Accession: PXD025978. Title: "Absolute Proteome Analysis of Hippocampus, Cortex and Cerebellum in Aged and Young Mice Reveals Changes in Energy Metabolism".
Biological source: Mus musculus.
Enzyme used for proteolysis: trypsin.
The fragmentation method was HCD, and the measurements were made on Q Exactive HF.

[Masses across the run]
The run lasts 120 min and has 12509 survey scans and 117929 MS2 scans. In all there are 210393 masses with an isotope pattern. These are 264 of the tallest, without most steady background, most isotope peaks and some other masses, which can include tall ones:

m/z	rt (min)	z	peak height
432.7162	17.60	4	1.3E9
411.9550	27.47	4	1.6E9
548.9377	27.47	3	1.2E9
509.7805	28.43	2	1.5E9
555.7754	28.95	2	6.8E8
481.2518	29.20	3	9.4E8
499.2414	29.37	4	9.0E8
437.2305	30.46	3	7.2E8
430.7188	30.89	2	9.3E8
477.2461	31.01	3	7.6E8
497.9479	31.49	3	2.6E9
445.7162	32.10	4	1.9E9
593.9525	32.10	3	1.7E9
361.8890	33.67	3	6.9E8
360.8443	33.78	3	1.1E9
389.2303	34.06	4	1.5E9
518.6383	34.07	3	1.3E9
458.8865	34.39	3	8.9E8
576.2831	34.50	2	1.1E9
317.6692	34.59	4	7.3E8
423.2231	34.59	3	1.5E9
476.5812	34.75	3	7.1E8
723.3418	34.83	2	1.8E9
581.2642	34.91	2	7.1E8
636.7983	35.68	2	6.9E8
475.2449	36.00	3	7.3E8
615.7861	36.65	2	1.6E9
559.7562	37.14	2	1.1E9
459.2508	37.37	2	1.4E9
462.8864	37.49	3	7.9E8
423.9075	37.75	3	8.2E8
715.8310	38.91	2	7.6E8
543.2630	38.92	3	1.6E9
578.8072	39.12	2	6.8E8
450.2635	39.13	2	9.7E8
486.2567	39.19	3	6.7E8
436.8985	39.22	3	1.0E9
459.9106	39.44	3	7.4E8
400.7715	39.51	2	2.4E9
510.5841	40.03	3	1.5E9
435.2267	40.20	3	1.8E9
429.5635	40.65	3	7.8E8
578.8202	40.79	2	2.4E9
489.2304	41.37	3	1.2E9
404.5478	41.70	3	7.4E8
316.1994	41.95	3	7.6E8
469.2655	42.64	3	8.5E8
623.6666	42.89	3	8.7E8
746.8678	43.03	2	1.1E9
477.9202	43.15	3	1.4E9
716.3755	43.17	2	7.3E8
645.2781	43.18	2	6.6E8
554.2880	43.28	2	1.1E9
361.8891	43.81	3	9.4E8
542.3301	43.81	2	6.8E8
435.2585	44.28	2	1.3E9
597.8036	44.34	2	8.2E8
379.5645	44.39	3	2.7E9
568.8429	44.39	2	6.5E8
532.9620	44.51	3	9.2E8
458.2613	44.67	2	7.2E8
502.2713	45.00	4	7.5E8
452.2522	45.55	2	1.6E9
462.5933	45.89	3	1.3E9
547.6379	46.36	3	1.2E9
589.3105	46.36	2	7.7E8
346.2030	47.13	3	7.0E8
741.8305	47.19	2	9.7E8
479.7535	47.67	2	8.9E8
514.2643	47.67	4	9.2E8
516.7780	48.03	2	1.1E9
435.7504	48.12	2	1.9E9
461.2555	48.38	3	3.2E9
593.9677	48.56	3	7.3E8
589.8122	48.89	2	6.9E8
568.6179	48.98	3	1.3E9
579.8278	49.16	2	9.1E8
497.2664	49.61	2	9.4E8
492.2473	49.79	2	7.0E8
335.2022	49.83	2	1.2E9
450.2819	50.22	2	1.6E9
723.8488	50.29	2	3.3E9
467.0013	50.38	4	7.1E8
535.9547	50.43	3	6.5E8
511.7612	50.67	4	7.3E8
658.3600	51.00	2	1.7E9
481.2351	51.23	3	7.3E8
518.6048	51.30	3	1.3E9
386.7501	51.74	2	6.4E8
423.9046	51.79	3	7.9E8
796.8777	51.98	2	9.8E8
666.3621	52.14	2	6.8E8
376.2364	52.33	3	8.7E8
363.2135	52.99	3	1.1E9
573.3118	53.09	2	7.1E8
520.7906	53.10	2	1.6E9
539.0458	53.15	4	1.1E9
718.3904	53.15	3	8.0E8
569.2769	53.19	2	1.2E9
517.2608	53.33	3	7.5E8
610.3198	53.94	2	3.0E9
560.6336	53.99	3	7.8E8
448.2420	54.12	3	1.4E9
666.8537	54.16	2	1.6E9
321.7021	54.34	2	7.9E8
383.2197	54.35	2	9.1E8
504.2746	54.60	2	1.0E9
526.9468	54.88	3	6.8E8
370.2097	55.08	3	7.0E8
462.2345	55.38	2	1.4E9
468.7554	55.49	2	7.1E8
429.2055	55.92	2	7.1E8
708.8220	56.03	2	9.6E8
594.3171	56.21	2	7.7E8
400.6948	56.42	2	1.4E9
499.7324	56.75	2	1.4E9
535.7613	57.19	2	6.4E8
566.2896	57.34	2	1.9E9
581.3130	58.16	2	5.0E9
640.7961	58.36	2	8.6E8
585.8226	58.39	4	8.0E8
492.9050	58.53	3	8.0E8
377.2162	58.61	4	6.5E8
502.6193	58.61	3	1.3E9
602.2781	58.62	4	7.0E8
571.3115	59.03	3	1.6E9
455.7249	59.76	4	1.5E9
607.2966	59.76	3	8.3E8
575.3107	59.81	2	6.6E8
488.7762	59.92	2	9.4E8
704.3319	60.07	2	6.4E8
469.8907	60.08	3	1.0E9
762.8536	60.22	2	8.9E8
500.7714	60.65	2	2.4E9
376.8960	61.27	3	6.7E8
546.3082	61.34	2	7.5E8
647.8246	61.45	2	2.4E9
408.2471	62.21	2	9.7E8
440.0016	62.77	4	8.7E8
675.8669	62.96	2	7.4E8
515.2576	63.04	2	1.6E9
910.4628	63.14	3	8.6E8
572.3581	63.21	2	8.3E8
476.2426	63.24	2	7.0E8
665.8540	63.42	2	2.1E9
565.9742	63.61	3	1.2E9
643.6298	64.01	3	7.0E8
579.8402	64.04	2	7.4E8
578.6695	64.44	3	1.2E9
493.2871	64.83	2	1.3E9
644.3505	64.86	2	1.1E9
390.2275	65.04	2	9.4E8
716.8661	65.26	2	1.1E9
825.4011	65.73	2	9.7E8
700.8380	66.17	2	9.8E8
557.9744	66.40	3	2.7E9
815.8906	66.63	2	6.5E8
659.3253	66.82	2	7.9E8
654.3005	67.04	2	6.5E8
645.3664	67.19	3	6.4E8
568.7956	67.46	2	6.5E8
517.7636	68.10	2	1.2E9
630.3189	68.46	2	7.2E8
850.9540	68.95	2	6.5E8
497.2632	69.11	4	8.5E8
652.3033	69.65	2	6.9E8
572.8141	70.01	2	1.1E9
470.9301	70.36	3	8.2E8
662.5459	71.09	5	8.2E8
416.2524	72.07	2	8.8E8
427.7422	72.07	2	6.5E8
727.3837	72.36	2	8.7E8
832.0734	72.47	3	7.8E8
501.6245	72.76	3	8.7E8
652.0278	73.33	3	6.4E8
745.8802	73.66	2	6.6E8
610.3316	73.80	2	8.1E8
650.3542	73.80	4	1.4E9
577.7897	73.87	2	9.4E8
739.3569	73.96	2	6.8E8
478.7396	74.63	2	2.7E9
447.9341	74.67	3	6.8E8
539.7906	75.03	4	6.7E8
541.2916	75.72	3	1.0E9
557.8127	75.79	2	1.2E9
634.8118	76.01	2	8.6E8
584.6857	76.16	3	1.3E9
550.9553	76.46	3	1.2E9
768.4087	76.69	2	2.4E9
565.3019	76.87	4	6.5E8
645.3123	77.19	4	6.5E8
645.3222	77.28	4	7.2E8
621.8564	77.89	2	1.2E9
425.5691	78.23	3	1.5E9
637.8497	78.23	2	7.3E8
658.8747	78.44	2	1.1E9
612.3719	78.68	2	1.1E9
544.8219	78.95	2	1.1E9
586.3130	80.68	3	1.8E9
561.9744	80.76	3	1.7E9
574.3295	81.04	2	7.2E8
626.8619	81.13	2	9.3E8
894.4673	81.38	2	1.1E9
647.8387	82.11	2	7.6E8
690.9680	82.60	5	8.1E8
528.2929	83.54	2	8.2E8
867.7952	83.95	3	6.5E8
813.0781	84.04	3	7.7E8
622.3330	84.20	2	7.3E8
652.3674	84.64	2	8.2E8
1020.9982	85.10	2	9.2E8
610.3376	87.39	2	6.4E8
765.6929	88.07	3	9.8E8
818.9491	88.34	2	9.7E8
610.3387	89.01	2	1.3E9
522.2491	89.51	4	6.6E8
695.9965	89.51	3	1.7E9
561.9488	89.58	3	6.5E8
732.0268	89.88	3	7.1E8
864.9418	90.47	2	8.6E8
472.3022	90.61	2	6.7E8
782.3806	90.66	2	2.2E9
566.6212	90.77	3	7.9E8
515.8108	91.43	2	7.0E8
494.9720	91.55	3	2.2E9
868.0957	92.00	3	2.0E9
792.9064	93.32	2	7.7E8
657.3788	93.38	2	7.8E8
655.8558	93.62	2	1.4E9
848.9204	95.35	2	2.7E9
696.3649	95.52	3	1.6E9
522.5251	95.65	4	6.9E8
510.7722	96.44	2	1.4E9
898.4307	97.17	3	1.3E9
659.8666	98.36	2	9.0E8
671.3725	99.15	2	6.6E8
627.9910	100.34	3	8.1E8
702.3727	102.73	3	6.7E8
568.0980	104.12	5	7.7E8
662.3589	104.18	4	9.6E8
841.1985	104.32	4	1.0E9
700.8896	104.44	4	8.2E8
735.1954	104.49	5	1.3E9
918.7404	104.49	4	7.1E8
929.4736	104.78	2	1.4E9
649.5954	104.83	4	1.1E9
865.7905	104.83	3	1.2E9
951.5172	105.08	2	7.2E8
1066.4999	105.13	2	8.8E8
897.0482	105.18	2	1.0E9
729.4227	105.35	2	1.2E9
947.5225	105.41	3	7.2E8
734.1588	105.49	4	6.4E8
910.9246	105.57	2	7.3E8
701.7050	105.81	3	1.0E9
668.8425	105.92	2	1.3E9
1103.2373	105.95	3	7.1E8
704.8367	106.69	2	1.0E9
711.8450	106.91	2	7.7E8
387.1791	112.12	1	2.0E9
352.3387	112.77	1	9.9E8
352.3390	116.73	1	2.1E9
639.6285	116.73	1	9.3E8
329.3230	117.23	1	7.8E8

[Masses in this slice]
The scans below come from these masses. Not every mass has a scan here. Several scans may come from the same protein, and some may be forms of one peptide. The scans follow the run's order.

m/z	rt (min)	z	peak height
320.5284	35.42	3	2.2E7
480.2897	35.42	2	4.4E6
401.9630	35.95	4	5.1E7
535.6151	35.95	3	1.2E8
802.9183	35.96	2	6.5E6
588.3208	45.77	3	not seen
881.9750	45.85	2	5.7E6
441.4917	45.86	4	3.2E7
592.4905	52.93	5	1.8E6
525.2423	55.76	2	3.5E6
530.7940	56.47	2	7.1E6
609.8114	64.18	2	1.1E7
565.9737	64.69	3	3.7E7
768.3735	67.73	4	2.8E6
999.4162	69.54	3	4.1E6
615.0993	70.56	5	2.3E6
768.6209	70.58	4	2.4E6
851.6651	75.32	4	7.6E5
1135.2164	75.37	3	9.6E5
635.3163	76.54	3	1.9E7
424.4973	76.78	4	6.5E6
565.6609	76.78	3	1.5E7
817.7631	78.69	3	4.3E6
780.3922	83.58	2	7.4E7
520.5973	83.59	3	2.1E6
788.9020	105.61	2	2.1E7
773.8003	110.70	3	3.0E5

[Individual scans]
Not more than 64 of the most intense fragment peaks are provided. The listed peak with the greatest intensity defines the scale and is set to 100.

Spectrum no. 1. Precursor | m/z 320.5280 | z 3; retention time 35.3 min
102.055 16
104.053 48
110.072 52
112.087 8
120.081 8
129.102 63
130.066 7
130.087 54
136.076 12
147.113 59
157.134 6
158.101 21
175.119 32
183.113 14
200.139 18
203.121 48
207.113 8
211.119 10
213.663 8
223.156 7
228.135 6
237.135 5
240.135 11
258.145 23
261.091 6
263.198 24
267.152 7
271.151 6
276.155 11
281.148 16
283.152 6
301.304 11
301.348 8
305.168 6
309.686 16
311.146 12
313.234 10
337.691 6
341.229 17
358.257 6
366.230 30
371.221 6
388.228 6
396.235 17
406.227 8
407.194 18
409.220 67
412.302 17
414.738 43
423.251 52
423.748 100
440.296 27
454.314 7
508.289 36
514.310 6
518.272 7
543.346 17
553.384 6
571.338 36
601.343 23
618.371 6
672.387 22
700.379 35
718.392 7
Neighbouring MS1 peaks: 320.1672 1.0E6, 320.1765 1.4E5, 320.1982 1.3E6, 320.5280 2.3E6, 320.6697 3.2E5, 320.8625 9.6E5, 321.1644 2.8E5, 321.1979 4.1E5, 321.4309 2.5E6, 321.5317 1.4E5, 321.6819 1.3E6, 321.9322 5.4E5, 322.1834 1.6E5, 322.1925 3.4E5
Ion assignments: y1 +K 147.113, y2 +E 276.155, y3 +M 407.194, y6(2+) +RLV 388.228, y7(2+) +A 423.748, b3 +LAR 341.229, b4 +L 454.314, b5 +V 553.384, y1-18 129.102, y1-17 130.087, y2-18 258.145, y2-17(2+) 130.066, y5-18 601.343, y7-18(2+) 414.738, a2 157.134, a3 313.234, ARLV internal 440.296, E immonium 102.055, M immonium 104.053, R-17 immonium 112.087
Top hit: LARLVMEK
Match confidence: 99%

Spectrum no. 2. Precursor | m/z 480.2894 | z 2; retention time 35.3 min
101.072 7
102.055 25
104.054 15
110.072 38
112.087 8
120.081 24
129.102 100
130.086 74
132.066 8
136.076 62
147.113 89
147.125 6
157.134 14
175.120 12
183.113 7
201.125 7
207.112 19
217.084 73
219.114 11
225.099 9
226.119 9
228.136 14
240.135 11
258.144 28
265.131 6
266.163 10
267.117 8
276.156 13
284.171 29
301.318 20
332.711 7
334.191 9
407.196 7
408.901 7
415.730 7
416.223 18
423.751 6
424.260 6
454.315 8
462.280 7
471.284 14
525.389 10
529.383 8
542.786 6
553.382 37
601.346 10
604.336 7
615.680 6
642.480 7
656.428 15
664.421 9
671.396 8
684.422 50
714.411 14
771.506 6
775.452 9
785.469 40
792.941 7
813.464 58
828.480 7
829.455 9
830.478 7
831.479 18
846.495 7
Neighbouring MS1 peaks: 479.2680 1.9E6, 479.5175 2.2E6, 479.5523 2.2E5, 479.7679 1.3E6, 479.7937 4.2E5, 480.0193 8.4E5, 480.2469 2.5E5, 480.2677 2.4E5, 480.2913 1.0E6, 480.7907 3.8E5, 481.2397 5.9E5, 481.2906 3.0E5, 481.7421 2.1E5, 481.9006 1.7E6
Same neutral mass as scan 1, in a different charge state and at about the same time. Recurring here: that scan's b4, b5, y1, y2, y3 and y7(2+).
Ion assignments: y1 +K 147.113, y2 +E 276.156, y3 +M 407.196, y6 +RLV 775.452, y7 +A 846.495, y7(2+) 423.751, b4 454.315, b5 +V 553.382, b6 +M 684.422, b7 +E 813.464, y1-18 129.102, y1-17 130.086, y2-18 258.144, y5-18 601.346, y7-18 828.480, y7-17 829.455, a2 157.134, a5 525.389, a6 656.428, a7 785.469, prec-18(2+) 471.284, E immonium 102.055, M immonium 104.054, R-17 immonium 112.087
Top hit: LARLVMEK
Match confidence: 99%

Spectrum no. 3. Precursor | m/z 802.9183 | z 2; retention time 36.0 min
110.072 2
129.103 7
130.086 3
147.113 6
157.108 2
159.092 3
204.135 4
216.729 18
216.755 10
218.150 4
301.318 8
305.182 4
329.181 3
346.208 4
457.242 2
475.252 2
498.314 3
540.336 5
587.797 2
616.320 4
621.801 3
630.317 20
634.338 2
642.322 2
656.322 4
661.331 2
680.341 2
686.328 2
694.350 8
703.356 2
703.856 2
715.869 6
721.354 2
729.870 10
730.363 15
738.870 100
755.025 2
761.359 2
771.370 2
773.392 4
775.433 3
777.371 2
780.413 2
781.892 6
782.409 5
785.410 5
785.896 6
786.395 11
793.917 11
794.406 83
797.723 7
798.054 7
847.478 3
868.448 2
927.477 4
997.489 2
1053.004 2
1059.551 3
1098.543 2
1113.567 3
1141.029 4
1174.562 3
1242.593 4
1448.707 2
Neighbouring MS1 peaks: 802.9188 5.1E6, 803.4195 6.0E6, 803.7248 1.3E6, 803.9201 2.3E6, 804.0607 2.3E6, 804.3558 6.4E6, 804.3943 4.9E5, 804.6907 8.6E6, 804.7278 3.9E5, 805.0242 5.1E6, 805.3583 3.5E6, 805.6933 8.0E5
Ion assignments: y1 +K 147.113, y2 +A 218.150, y3 +Q 346.208, y4 +E 475.252, y5 +W 661.331, b4 540.336, b9(2+) 630.317, b10(2+) +Q 694.350, b11(2+) +A 729.870, y1-18 129.103, y1-17 130.086, y3-17 329.181, y4-18 457.242, y11-18(2+) 715.869, b6-17 780.413, b7-17 927.477, b8-17 1113.567, b9-17 1242.593, b9-17(2+) 621.801, b11-17(2+) 721.354, prec-18(2+) 793.917, prec-17(2+) 794.406, W immonium 159.092
Top hit: RINREQFWEQAK
Match confidence: 99%

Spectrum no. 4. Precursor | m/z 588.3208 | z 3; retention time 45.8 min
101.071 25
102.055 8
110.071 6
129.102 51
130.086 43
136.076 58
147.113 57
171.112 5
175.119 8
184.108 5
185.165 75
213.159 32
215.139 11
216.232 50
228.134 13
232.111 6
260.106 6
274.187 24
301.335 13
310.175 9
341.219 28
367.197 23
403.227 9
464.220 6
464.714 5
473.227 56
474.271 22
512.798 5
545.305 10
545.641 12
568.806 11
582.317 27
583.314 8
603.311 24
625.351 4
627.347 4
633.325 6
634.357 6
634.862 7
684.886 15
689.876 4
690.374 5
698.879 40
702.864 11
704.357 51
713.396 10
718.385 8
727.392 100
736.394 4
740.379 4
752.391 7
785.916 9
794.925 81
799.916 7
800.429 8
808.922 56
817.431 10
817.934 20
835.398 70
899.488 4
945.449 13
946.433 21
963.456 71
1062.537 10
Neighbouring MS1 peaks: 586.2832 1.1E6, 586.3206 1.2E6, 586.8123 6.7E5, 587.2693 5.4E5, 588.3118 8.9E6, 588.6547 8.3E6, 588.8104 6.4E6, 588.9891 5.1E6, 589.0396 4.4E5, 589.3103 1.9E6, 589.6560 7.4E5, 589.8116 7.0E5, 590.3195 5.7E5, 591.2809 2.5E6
Ion assignments: y1 +K 147.113, y2 +Y 310.175, y3 +G 367.197, y11(2+) 568.806, y12(2+) +E 633.325, y15(3+) +LVR 545.305, b5 627.347, b9(2+) 512.798, b12(2+) +AAT 634.357, b13(2+) +E 698.879, b14(2+) +G 727.392, b15(2+) +Y 808.922, y1-18 129.102, y1-17 130.086, y13-17(2+) 702.864, y14-17(2+) 752.391, b12-18(2+) 625.351, b13-18(2+) 689.876, b14-18(2+) 718.385, b15-18(2+) 799.916, a1 102.055, a2 215.139, prec-18(3+) 582.317, Y immonium 136.076, y15(3+) M+1 545.641, b12(2+) M+1 634.862, b13-18(2+) M+1 690.374
Top hit: ELVREGIARAATEGYK
Match confidence: 90%

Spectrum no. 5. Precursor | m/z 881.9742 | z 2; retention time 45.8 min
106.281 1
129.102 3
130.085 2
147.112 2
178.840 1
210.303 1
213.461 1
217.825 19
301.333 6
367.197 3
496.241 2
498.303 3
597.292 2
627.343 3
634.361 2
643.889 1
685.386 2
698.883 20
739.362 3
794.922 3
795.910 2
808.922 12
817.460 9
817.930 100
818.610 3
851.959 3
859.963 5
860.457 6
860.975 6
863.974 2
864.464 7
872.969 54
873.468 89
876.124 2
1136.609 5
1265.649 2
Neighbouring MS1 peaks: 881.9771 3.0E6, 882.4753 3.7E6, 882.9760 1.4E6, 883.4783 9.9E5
Same neutral mass as scan 4, in a different charge state and at about the same time. Recurring here: scan 4's b5, b12(2+), b13(2+), b15(2+), y1 and y3.
Ion assignments: y1 +K 147.112, y3 +GY 367.197, y4 +E 496.241, y5 +T 597.292, y7 +AA 739.362, y11 1136.609, y12 +E 1265.649, y15(2+) +LVR 817.460, b4 498.303, b5 +E 627.343, b12(2+) 634.361, b13(2+) +E 698.883, b15(2+) +GY 808.922, y1-18 129.102, y1-17 130.085, prec-18(2+) 872.969, prec-17(2+) 873.468
Top hit: ELVREGIARAATEGYK
Match confidence: 99%

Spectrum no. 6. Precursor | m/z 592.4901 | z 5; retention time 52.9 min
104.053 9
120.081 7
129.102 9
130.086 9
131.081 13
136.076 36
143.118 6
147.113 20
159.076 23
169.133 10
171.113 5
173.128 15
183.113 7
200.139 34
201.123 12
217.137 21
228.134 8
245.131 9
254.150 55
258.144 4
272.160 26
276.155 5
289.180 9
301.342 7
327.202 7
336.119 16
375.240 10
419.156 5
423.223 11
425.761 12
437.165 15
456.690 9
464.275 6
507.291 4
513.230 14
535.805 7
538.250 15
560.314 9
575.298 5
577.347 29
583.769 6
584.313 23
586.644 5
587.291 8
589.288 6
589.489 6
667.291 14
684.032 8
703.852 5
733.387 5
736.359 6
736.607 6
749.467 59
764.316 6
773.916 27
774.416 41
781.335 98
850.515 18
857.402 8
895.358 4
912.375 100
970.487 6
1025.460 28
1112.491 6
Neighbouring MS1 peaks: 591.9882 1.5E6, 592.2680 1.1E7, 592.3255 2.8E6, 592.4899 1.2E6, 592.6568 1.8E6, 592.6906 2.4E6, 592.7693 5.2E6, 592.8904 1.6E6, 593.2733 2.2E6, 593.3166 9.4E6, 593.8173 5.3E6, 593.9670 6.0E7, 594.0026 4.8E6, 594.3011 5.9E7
Ion assignments: -
Top hit: none found
Several fragments fit a peptide of similar m/z: ASLMNEDFEK (2+), giving y1 147.113, b2 159.076, b3 272.160, y2 276.155, y3 423.223, y4 538.250, y5 667.291, y6 781.335, y7 912.375, y8 1025.460, y9 1112.491

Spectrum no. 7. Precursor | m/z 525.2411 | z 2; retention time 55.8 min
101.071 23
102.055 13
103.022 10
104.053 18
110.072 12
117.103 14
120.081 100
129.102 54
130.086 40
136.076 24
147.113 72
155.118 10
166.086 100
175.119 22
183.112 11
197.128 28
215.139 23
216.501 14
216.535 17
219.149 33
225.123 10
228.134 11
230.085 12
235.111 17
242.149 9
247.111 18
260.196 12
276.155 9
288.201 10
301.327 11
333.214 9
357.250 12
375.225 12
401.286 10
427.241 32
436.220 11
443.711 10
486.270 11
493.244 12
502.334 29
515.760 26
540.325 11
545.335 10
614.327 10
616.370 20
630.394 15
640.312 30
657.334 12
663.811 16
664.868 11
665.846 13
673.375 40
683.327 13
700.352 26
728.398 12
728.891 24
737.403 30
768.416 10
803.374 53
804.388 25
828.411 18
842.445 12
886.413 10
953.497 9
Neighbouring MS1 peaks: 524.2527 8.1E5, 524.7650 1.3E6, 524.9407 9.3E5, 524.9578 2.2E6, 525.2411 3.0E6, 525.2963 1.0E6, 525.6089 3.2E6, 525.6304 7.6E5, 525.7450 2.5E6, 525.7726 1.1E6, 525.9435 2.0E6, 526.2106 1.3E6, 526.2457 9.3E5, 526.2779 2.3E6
Ion assignments: y1 +K 147.113, y3 +SV 333.214, y4 +C 436.220, y6 +GF 640.312, y7 +Y 803.374, b2 +VM[+15.9949] 247.111, y1-18 129.102, y1-17 130.086, y8-64 886.413, b2-64 183.112, prec-64(2+) 493.244, M immonium 104.053, F immonium 120.081, Y immonium 136.076
Top hit: VM[+15.9949]YGFCSVK
Match confidence: 99%
Likely also present: RAAQLCGAGMAAVVEK (3+), giving y2 276.155, y3 375.225, b4 427.241, b5 540.325, y6 616.370, b7 700.352, b9 828.411

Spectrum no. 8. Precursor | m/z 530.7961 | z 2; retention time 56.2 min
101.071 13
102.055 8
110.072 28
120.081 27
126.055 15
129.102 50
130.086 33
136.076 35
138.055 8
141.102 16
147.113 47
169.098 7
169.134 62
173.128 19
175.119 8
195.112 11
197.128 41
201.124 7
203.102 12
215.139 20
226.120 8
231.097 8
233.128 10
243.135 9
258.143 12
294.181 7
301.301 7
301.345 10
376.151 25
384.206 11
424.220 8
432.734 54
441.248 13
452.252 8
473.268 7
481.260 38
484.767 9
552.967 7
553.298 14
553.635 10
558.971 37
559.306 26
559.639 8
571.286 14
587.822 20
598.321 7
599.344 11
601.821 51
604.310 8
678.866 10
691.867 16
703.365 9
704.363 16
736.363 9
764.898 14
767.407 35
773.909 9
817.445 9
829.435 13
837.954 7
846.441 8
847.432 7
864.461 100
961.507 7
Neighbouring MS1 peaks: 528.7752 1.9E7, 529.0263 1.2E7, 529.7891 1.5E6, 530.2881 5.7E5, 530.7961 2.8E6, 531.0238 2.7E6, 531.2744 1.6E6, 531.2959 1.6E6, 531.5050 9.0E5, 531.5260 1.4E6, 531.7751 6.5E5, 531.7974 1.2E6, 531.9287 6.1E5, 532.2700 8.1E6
Ion assignments: y1 +K 147.113, y3 +YN 424.220, y4 +F 571.286, y6 +PV 767.407, y6(2+) 384.206, y7 +P 864.461, y7(2+) 432.734, y8 +P 961.507, y8(2+) 481.260, b2 +VP 197.128, b3 +P 294.181, y1-18 129.102, y1-17 130.086, y7-17 847.432, a2 169.134, PP internal 195.112, PPVF internal 441.248, PPVFY internal 604.310, F immonium 120.081, Y immonium 136.076
Top hit: VPPPVFYNK
Match confidence: 99%

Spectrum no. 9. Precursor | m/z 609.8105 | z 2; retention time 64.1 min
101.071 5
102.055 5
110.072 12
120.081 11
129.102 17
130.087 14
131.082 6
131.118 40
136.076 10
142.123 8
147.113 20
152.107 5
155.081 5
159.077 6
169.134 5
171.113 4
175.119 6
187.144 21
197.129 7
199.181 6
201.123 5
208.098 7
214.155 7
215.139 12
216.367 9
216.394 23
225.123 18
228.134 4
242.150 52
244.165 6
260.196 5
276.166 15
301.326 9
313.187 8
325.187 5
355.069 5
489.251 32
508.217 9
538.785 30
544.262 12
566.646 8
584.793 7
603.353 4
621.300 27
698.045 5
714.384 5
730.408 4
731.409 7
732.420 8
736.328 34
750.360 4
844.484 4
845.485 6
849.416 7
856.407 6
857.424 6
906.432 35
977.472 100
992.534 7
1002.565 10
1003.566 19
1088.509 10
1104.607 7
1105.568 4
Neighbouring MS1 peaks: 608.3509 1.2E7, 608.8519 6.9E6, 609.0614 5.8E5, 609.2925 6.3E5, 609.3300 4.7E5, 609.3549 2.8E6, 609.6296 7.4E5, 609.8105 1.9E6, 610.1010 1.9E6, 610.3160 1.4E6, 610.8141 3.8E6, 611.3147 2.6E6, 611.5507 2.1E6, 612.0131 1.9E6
Ion assignments: y1 +R 175.119, y2 +T 276.166, y4 +CE 508.217, y5 +L 621.300, y6 +D 736.328, y7 +I 849.416, y8 +G 906.432, y9 +A 977.472, b2 +LQ 242.150, b3 +A 313.187, y10-17 1088.509, y10-18(2+) 544.262, b2-17 225.123, a2 214.155, GI internal 171.113, Q immonium 101.071, E immonium 102.055
Top hit: LQAGIDLCETR
Match confidence: 99%

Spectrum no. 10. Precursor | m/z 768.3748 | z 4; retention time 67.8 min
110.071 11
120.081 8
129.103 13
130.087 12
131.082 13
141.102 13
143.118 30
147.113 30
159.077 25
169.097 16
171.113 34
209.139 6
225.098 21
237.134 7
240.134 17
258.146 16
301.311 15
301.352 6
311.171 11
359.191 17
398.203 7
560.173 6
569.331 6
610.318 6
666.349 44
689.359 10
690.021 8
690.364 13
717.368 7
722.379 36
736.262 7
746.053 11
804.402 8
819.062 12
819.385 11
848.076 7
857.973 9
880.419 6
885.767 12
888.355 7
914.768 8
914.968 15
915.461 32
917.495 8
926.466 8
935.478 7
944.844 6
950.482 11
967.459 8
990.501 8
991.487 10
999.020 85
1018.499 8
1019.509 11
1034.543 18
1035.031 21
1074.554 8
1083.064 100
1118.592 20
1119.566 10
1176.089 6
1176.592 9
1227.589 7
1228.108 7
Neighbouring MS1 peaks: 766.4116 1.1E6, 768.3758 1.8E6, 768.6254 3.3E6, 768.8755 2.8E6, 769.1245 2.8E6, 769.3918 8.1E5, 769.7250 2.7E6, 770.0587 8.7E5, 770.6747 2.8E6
Ion assignments: y1 +K 147.113, y15(2+) 914.968, y15(3+) 610.318, y16(2+) +A 950.482, y17(2+) +P 999.020, y17(3+) 666.349, y18(2+) +A 1034.543, y18(3+) 690.021, y19(2+) +P 1083.064, y19(3+) 722.379, y20(2+) +A 1118.592, y20(3+) 746.053, y21(2+) +D 1176.089, y22(2+) +C 1227.589, y25(3+) +GGS 885.767, y26(3+) +S 914.768, y28(3+) +SA 967.459, b2 +VA 171.113, b3 +S 258.146, y1-18 129.103, y1-17 130.087, y17-17(2+) 990.501, y19-17(2+) 1074.554, b3-18 240.134, b4-18 311.171, b5-18 398.203, b11-18 888.355, a2 143.118, AS-28 internal 131.082, AP-28 internal 141.102, AS internal 159.077, AP internal 169.097, H immonium 110.071, F immonium 120.081, y21(2+) M+1 1176.592
Top hit: VASASGGSCDAPAPAPFNHRPGRPYCPFIK
Match confidence: 90%

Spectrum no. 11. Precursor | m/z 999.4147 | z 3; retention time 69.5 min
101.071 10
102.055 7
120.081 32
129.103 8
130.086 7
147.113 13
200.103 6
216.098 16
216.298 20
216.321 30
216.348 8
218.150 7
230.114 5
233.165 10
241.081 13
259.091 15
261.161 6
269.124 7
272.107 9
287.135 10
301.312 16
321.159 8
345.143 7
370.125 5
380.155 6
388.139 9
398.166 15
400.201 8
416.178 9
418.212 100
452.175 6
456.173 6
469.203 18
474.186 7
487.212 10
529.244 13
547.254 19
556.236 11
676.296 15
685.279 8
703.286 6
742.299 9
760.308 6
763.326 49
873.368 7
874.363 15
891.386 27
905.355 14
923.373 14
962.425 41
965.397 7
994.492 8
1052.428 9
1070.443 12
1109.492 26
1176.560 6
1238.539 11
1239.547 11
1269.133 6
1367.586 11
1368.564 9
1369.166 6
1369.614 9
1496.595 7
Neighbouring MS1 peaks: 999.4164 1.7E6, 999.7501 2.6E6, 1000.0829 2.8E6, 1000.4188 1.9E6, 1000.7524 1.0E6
Ion assignments: y1 +K 147.113, y2 +A 218.150, y3 +C 321.159, y4 +P 418.212, y5 +E 547.254, y6 +E 676.296, y7 +S 763.326, y8 +Q 891.386, y9 +A 962.425, y10 +F 1109.492, y11 +E 1238.539, y12 +E 1367.586, b4 416.178, b5 +A 487.212, b7 +SE 703.286, b8 +G 760.308, b9 +Y 923.373, b10 +F 1070.443, y1-18 129.103, y1-17 130.086, y4-18 400.201, y5-18 529.244, y8-18 873.368, y8-17 874.363, b4-18 398.166, b5-18 469.203, b6-18 556.236, b7-18 685.279, b8-18 742.299, b9-18 905.355, b10-18 1052.428, a1 102.055, QA internal 200.103, SQ internal 216.098, TQ internal 230.114, EE-18 internal 241.081, EE internal 259.091, GTQ-18 internal 269.124, PCA internal 272.107, GTQ internal 287.135, SQE internal 345.143, SQEE internal 474.186, Q immonium 101.071, F immonium 120.081, y11 M+1 1239.547
Top hit: EGTQASEGYFSQSQEEEFAQSEEPCAK
Match confidence: 99%

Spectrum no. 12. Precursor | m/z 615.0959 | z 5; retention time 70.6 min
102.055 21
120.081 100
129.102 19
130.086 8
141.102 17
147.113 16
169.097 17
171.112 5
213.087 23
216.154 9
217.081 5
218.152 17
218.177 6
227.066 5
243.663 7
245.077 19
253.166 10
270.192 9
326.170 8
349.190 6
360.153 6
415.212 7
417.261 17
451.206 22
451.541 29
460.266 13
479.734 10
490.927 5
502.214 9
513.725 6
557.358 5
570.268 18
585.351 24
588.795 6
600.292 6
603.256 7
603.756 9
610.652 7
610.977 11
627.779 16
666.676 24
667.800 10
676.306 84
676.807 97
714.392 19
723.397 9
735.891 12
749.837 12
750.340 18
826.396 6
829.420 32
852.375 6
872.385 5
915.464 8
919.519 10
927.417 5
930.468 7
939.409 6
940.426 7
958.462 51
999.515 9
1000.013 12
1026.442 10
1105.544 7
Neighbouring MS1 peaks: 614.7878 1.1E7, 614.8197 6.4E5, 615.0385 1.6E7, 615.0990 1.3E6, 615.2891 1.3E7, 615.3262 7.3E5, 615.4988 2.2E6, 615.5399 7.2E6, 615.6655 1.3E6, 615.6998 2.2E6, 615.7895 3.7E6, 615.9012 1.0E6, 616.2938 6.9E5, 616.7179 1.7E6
Compared with scan 10, this peptide measures about 0.97 Da heavier. Shared peaks include scan 10's b2 and y1. Moved by the same mass, divided by the ion's charge: scan 10's y15(2+) to 915.464, y15(3+) to 610.652, y17(2+) to 999.515, y17(3+) to 666.676.
Ion assignments: y1 +K 147.113, y12(2+) 735.891, y12(3+) 490.927, y15(2+) +PFN[+0.9840] 915.464, y15(3+) 610.652, y17(2+) +PA 999.515, y17(3+) 666.676, b2 +VA 171.112, y1-18 129.102, y1-17 130.086, b20-17(2+) 939.409, F immonium 120.081, y17(2+) M+1 1000.013
Top hit: VASASGGSCDAPAPAPFN[+0.9840]HRPGRPYCPFIK
Match confidence: 55%

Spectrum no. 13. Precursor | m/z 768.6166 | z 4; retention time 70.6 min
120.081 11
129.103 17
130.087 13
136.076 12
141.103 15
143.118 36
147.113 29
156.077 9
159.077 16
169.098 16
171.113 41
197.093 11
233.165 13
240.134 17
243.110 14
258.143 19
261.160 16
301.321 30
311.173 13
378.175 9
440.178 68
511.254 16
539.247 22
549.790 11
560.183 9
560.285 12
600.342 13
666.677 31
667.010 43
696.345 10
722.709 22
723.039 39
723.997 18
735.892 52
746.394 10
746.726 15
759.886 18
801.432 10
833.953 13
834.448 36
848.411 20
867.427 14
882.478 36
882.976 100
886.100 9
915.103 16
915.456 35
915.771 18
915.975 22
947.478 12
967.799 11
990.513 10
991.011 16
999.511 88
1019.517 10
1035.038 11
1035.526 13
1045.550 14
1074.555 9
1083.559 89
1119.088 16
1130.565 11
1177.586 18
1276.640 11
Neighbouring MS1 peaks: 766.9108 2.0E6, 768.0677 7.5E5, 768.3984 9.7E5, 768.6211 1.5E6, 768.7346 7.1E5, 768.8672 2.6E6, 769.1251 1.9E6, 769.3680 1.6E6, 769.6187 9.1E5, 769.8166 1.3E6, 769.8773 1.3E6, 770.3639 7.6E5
Compared with scan 10, this peptide measures about 0.97 Da heavier. Shared peaks include that scan's b2, b3 and y1. Moved by the same mass, divided by the ion's charge: that scan's y15(2+) to 915.456, y17(2+) to 999.511, y17(3+) to 666.677, y18(2+) to 1035.038, y19(2+) to 1083.559.
Ion assignments: y1 +K 147.113, y7 867.427, y12(2+) 735.892, y15(2+) +PFN[+0.9840] 915.456, y17(2+) +PA 999.511, y17(3+) 666.677, y18(2+) +A 1035.038, y19(2+) +P 1083.559, y19(3+) 722.709, y20(2+) +A 1119.088, y20(3+) 746.394, y25(3+) 886.100, y26(3+) +S 915.103, y28(3+) +SA 967.799, b2 +VA 171.113, b3 +S 258.143, y1-18 129.103, y1-17 130.087, y17-17(2+) 991.011, b3-18 240.134, b4-18 311.173, a2 143.118, AP-28 internal 141.103, AS internal 159.077, AP internal 169.098, FI-28 internal 233.165, FI internal 261.160, F immonium 120.081, Y immonium 136.076, y17(3+) M+1 667.010, y19(3+) M+1 723.039, y20(3+) M+1 746.726
Top hit: VASASGGSCDAPAPAPFN[+0.9840]HRPGRPYCPFIK
Match confidence: 85%

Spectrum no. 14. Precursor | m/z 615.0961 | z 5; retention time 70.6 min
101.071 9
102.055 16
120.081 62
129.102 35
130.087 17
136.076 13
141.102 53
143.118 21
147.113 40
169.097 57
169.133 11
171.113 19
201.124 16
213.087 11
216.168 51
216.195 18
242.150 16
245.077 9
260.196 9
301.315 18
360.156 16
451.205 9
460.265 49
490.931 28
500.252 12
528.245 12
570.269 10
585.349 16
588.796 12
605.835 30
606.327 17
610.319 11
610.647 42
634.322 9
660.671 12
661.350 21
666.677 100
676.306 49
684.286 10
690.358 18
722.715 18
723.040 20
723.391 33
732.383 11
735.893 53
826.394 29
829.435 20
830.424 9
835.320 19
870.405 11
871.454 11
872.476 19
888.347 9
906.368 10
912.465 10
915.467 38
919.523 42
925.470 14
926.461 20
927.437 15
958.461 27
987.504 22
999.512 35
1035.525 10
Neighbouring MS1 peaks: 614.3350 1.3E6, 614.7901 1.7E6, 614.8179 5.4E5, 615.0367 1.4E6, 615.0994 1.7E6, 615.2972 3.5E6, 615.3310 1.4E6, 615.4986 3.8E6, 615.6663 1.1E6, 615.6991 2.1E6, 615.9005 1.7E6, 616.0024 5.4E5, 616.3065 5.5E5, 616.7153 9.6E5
Same neutral mass as scan 13, at another charge and at about the same time. The peaks in common include scan 13's b2, y1, y12(2+), y15(2+), y17(2+) and y17(3+).
Ion assignments: y1 +K 147.113, y2 +I 260.196, y12(2+) 735.893, y12(3+) 490.931, y15(2+) +PFN[+0.9840] 915.467, y15(3+) 610.647, y16(3+) +A 634.322, y17(2+) +P 999.512, y17(3+) 666.677, y18(3+) +A 690.358, b2 +VA 171.113, b10 835.320, b11 +A 906.368, y1-18 129.102, y1-17 130.087, b11-18 888.347, a2 143.118, PFN[+0.9840] internal 360.156, PAPFN[+0.9840] internal 528.245, F immonium 120.081, Y immonium 136.076
Top hit: VASASGGSCDAPAPAPFN[+0.9840]HRPGRPYCPFIK
Match confidence: 85%

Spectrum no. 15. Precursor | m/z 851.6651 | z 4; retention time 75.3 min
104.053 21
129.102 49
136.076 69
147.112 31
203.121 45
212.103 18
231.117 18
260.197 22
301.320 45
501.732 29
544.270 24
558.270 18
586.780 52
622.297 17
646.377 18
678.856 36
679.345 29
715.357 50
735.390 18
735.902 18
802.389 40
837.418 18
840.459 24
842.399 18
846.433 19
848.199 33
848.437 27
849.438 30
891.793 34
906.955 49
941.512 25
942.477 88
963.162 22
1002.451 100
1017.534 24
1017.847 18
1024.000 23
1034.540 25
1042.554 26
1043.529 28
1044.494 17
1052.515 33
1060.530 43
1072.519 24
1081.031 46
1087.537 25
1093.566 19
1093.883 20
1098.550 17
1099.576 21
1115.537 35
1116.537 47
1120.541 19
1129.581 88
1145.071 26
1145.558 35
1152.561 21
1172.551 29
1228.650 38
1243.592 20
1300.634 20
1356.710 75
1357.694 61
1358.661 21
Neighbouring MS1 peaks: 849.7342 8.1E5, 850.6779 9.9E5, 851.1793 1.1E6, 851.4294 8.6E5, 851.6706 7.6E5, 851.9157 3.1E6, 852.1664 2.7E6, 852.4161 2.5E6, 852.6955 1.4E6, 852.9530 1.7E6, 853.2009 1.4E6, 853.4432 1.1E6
Ion assignments: y1 +K 147.112, y2 +L 260.197, y6 646.377, y8 +GH 840.459, y9 +T 941.512, y10 +T 1042.554, y11 +S 1129.581, y12 +V 1228.650, y14 +GA 1356.710, y14(2+) 678.856, y15(2+) +L 735.390, y17(2+) +NN 849.438, y18(2+) +D 906.955, y19(2+) +A 942.477, y20(2+) +Y 1024.000, y21(2+) +G 1052.515, y22(2+) +G 1081.031, y23(2+) +A 1116.537, y24(2+) +G 1145.071, b2 +MV 231.117, b7 715.357, b8 +S 802.389, b10 +PC 1002.451, b10(2+) 501.732, b11 +I 1115.537, b11(2+) 558.270, b12 +G 1172.551, b12(2+) 586.780, b13 +A 1243.592, b13(2+) 622.297, b14 +G 1300.634, y1-18 129.102, y21-18(2+) 1043.529, y22-17(2+) 1072.519, a2 203.121, a11 1087.537, M immonium 104.053, Y immonium 136.076
Top hit: MVGRVGDSPCIGAGGYADNNLGAVSTTGHGESILK
Match confidence: 99%

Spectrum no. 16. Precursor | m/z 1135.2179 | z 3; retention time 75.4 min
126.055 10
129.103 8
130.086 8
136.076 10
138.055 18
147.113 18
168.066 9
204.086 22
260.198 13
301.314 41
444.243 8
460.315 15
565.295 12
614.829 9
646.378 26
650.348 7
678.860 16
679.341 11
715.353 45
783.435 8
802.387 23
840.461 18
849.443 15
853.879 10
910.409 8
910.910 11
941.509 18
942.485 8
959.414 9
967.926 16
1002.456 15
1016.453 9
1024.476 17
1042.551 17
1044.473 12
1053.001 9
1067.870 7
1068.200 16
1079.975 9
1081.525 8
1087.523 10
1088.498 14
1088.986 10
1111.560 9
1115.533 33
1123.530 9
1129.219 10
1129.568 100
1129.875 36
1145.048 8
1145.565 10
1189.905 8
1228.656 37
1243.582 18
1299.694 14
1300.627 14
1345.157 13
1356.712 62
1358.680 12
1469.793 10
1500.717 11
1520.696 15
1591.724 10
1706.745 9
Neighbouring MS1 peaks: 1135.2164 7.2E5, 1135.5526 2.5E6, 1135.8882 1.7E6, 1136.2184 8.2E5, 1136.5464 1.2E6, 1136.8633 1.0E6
The same neutral mass as scan 15, at another charge and at about the same time. Recurring here: that scan's y10, y11, y12, y14, y14(2+), y17(2+), y19(2+) and y24(2+).
Ion assignments: y1 +K 147.113, y2 +L 260.198, y4 +SI 460.315, y6 +GE 646.378, y7 +H 783.435, y8 +G 840.461, y9 +T 941.509, y10 +T 1042.551, y11 +S 1129.568, y11(2+) 565.295, y12 +V 1228.656, y12(2+) 614.829, y13 +A 1299.694, y13(2+) 650.348, y14 +G 1356.712, y14(2+) 678.860, y15 +L 1469.793, y17(2+) +NN 849.443, y19(2+) +AD 942.485, y24(2+) 1145.048, y28(2+) 1345.157, b4 444.243, b7 +VGD 715.353, b8 +S 802.387, b10 +PC 1002.456, b11 +I 1115.533, b13 +GA 1243.582, b14 +G 1300.627, b16 +GY 1520.696, b17 +A 1591.724, b18 +D 1706.745, b18(2+) 853.879, b19(2+) +N 910.910, b20(2+) +N 967.926, b21(2+) +L 1024.476, b22(2+) +G 1053.001, b23(2+) +A 1088.498, y1-18 129.103, y1-17 130.086, y11-18 1111.560, b20-17(2+) 959.414, b22-17(2+) 1044.473, b23-17(2+) 1079.975, prec-18(3+) 1129.219, Y immonium 136.076
Top hit: MVGRVGDSPCIGAGGYADNNLGAVSTTGHGESILK
Match confidence: 99%

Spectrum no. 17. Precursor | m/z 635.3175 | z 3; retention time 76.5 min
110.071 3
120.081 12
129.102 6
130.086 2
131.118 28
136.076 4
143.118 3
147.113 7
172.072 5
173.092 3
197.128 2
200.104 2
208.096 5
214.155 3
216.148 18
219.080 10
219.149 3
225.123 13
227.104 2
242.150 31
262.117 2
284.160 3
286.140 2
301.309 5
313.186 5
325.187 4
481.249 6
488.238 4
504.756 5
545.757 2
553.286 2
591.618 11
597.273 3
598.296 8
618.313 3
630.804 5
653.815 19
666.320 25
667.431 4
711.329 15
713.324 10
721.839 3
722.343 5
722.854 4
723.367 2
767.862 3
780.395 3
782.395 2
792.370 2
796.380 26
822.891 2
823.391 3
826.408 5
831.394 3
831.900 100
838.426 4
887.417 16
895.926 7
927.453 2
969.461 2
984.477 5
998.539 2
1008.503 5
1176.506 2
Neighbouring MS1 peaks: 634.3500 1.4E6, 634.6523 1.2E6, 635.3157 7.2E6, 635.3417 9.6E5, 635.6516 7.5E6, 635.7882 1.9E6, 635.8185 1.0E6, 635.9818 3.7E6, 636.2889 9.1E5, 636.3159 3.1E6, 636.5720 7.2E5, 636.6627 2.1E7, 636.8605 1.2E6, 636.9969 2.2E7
Ion assignments: y2 +PC 219.080, y8(2+) 481.249, y10(2+) +CE 597.273, y11(2+) +L 653.815, y12(2+) +D 711.329, y14(2+) +GI 796.380, y15(2+) +A 831.900, y16(2+) +Q 895.926, b2 +LQ 242.150, b3 +A 313.186, y10-17 1176.506, y15-18(2+) 822.891, y15-17(2+) 823.391, y16-17(2+) 887.417, b2-17 225.123, a2 214.155, QA internal 200.104, GID internal 286.140
Top hit: LQAGIDLCETRTRDLPC
Match confidence: 99%

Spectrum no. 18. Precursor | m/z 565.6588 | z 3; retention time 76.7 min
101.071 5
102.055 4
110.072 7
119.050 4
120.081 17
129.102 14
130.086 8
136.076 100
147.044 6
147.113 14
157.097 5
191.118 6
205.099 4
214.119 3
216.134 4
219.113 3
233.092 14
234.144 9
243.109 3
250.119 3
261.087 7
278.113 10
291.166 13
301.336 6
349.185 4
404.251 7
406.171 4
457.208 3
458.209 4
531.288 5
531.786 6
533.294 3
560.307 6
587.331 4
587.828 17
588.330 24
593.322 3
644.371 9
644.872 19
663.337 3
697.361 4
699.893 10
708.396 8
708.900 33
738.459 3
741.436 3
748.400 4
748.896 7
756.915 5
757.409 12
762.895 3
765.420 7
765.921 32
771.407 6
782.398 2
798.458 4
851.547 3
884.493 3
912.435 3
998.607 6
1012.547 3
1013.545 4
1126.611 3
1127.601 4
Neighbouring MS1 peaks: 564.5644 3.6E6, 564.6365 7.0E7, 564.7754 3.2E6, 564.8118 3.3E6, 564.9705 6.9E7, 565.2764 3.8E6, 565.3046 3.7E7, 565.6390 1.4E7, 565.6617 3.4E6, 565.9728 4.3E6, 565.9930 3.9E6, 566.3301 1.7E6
Ion assignments: y1 +K 147.113, y5 560.307, y6 +H 697.361, y6(2+) 349.185, y13(2+) 741.436, y14(2+) +N 798.458, b2 +VN 214.119, b7 738.459, b8 +L 851.547, b9 +F 998.607, y1-18 129.102, y1-17 130.086, b14-18(2+) 765.921, Q immonium 101.071, E immonium 102.055, H immonium 110.072, F immonium 120.081
Top hit: VNLARLALFHVEQGK
Match confidence: 99%
Likely also present: YNQILRIEEELGSK (3+), giving y2 234.144, b2 278.113, y3 291.166, y4 404.251, b3 406.171, y5 533.294

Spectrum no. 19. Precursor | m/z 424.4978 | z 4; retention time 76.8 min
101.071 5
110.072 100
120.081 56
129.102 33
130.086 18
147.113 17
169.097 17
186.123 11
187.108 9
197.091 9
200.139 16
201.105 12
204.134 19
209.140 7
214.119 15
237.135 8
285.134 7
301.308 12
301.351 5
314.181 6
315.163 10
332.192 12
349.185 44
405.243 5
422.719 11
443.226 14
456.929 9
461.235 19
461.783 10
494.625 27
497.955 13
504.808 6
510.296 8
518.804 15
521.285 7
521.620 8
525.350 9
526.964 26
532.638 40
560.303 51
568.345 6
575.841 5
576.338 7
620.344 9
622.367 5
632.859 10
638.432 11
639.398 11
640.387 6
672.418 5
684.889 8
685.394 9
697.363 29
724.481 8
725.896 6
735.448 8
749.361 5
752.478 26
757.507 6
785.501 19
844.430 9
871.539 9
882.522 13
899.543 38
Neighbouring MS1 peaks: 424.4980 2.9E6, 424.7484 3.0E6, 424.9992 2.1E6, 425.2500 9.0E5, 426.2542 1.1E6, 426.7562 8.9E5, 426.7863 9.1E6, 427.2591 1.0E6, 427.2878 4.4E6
The same neutral mass as scan 18, at another charge and at about the same time. The peaks in common include scan 18's b2, y1, y5, y6 and y6(2+).
Ion assignments: y1 +K 147.113, y2 +G 204.134, y3 +Q 332.192, y4 +E 461.235, y5 +V 560.303, y6 +H 697.363, y6(2+) 349.185, y7 +F 844.430, y7(2+) 422.719, y12(2+) 684.889, y12(3+) 456.929, y13(3+) +L 494.625, y14(3+) +N 532.638, b2 +VN 214.119, b10(2+) 568.345, b13(3+) +VEQ 497.955, y1-18 129.102, y1-17 130.086, y2-17 187.108, y3-18 314.181, y3-17 315.163, y4-18 443.226, b2-17 197.091, a2 186.123, HV-28 internal 209.140, HV internal 237.135, FH internal 285.134, Q immonium 101.071, H immonium 110.072, F immonium 120.081, y12(2+) M+1 685.394
Top hit: VNLARLALFHVEQGK
Match confidence: 99%

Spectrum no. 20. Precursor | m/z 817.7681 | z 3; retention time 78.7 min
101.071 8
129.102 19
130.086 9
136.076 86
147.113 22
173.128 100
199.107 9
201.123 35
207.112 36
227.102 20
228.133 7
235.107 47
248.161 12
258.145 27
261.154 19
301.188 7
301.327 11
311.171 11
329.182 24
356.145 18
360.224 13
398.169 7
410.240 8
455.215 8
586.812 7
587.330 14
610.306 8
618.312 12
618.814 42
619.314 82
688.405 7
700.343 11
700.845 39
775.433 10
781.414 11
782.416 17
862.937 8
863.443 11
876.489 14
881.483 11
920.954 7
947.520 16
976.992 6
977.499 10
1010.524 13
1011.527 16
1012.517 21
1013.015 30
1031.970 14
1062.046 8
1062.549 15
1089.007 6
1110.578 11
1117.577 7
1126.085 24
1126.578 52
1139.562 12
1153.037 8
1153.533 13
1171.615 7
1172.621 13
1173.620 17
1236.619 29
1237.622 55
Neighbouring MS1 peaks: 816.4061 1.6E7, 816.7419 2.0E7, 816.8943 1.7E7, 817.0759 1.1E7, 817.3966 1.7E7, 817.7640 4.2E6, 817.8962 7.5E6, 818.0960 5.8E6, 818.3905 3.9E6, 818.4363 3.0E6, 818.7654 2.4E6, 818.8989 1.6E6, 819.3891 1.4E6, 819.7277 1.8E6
Ion assignments: y1 +K 147.113, y2 +N 261.154, y3 +V 360.224, y7 688.405, y8 +S 775.433, y9 +T 876.489, y10 +A 947.520, y11 +Y 1110.578, y17(2+) 862.937, y19(2+) +LD 976.992, y20(2+) +A 1012.517, y21(2+) +V 1062.046, y23(2+) +GA 1126.085, b2 +TV 201.123, b3 +G 258.145, b4 +A 329.182, y1-18 129.102, y1-17 130.086, y23-17(2+) 1117.577, b4-18 311.171, b5-18 410.240, b12-18 1139.562, a2 173.128, a4 301.188, VGA internal 228.133, Y immonium 136.076, y17(2+) M+1 863.443, y19(2+) M+1 977.499, y20(2+) M+1 1013.015, y21(2+) M+1 1062.549, y23(2+) M+1 1126.578
Top hit: TVGAVALDCRGNLAYATSTGGIVNK
Match confidence: 90%

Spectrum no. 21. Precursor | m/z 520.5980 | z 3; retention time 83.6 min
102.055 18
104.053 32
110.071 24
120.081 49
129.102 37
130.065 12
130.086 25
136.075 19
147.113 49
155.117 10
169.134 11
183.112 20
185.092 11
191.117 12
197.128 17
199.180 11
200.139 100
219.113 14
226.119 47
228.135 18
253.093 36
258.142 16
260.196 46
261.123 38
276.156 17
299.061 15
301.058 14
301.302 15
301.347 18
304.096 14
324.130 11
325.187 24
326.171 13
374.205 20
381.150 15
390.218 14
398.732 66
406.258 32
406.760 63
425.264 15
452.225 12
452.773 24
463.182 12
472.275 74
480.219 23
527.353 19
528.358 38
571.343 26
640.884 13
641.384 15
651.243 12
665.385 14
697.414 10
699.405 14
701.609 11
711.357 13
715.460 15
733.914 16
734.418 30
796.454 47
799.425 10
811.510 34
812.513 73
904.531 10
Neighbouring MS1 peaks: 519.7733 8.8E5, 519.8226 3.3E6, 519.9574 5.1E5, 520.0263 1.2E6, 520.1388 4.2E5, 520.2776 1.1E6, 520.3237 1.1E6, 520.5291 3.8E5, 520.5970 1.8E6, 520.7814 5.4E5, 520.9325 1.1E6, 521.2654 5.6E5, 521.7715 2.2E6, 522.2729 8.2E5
Ion assignments: y1 +K 147.113, y2 +E 276.156, y4 +PV 472.275, y5 +V 571.343, y6 +Q 699.405, y7 +P 796.454, y7(2+) 398.732, b2 +FA 219.113, b4 +ED 463.182, b6 +MG 651.243, y1-18 129.102, y1-17 130.086, y2-18 258.142, y7-17(2+) 390.218, a2 191.117, DMG internal 304.096, PQV internal 325.187, PVE internal 326.171, E immonium 102.055, M immonium 104.053, F immonium 120.081
Top hit: FAEDMGIPQVPVEK
Match confidence: 99%

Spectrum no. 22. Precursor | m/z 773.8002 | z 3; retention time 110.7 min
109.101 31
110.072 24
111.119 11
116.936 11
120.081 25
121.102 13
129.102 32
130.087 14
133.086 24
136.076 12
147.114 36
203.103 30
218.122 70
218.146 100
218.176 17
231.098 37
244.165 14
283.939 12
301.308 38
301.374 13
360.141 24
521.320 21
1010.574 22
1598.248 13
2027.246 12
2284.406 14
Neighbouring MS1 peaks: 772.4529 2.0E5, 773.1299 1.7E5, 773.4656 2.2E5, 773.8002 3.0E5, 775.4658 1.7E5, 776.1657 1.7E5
Ion assignments: -
Top hit: no confident match

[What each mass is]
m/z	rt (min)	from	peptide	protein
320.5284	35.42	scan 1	LARLVMEK	Asrgl1 (or a close relative)
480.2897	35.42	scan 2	LARLVMEK	Asrgl1 (or a close relative)
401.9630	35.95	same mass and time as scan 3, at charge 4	RINREQFWEQAK	Dbn1
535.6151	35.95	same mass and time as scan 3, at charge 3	RINREQFWEQAK	Dbn1
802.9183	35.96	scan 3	RINREQFWEQAK	Dbn1
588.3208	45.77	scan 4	ELVREGIARAATEGYK	Asrgl1
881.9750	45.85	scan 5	ELVREGIARAATEGYK	Asrgl1
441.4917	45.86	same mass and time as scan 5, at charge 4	ELVREGIARAATEGYK	Asrgl1
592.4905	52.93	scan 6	unassigned	-
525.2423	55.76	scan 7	VM[+15.9949]YGFCSVK	Dbn1
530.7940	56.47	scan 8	VPPPVFYNK	Dbn1
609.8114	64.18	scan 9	LQAGIDLCETR	Asrgl1
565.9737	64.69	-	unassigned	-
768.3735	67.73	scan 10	VASASGGSCDAPAPAPFNHRPGRPYCPFIK	Dbn1
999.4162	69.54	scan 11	EGTQASEGYFSQSQEEEFAQSEEPCAK	Dbn1
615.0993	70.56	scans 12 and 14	VASASGGSCDAPAPAPFN[+0.9840]HRPGRPYCPFIK	Dbn1
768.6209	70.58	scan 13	VASASGGSCDAPAPAPFN[+0.9840]HRPGRPYCPFIK	Dbn1
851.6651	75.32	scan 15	MVGRVGDSPCIGAGGYADNNLGAVSTTGHGESILK	Asrgl1
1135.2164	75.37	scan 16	MVGRVGDSPCIGAGGYADNNLGAVSTTGHGESILK	Asrgl1
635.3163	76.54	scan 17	LQAGIDLCETRTRDLPC	Asrgl1
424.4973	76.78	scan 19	VNLARLALFHVEQGK	Asrgl1
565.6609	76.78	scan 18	VNLARLALFHVEQGK	Asrgl1
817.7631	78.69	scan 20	TVGAVALDCRGNLAYATSTGGIVNK	Asrgl1
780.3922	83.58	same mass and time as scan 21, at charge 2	FAEDMGIPQVPVEK	Asrgl1
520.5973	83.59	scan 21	FAEDMGIPQVPVEK	Asrgl1
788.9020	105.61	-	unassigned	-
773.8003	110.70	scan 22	unassigned	-

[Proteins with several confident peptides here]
- Scans 1, 2, 4, 5, 9, 15, 16, 17, 18, 19, 20 and 21: 8 peptides of Isoaspartyl peptidase/L-asparaginase (Asrgl1, Q8C0M9). These scans cover residues 38-53, 121-128, 142-155, 185-259 and 310-326 of its 326 residues. 1 of the peptides could also come from a close relative.
- Scans 3, 7, 8, 10, 11, 13 and 14: 5 peptides of Drebrin (Dbn1, Q9QXS6). These scans cover residues 63-71, 174-185, 300-329 and 646-681 of its 706 residues. Scan 12 may belong here too.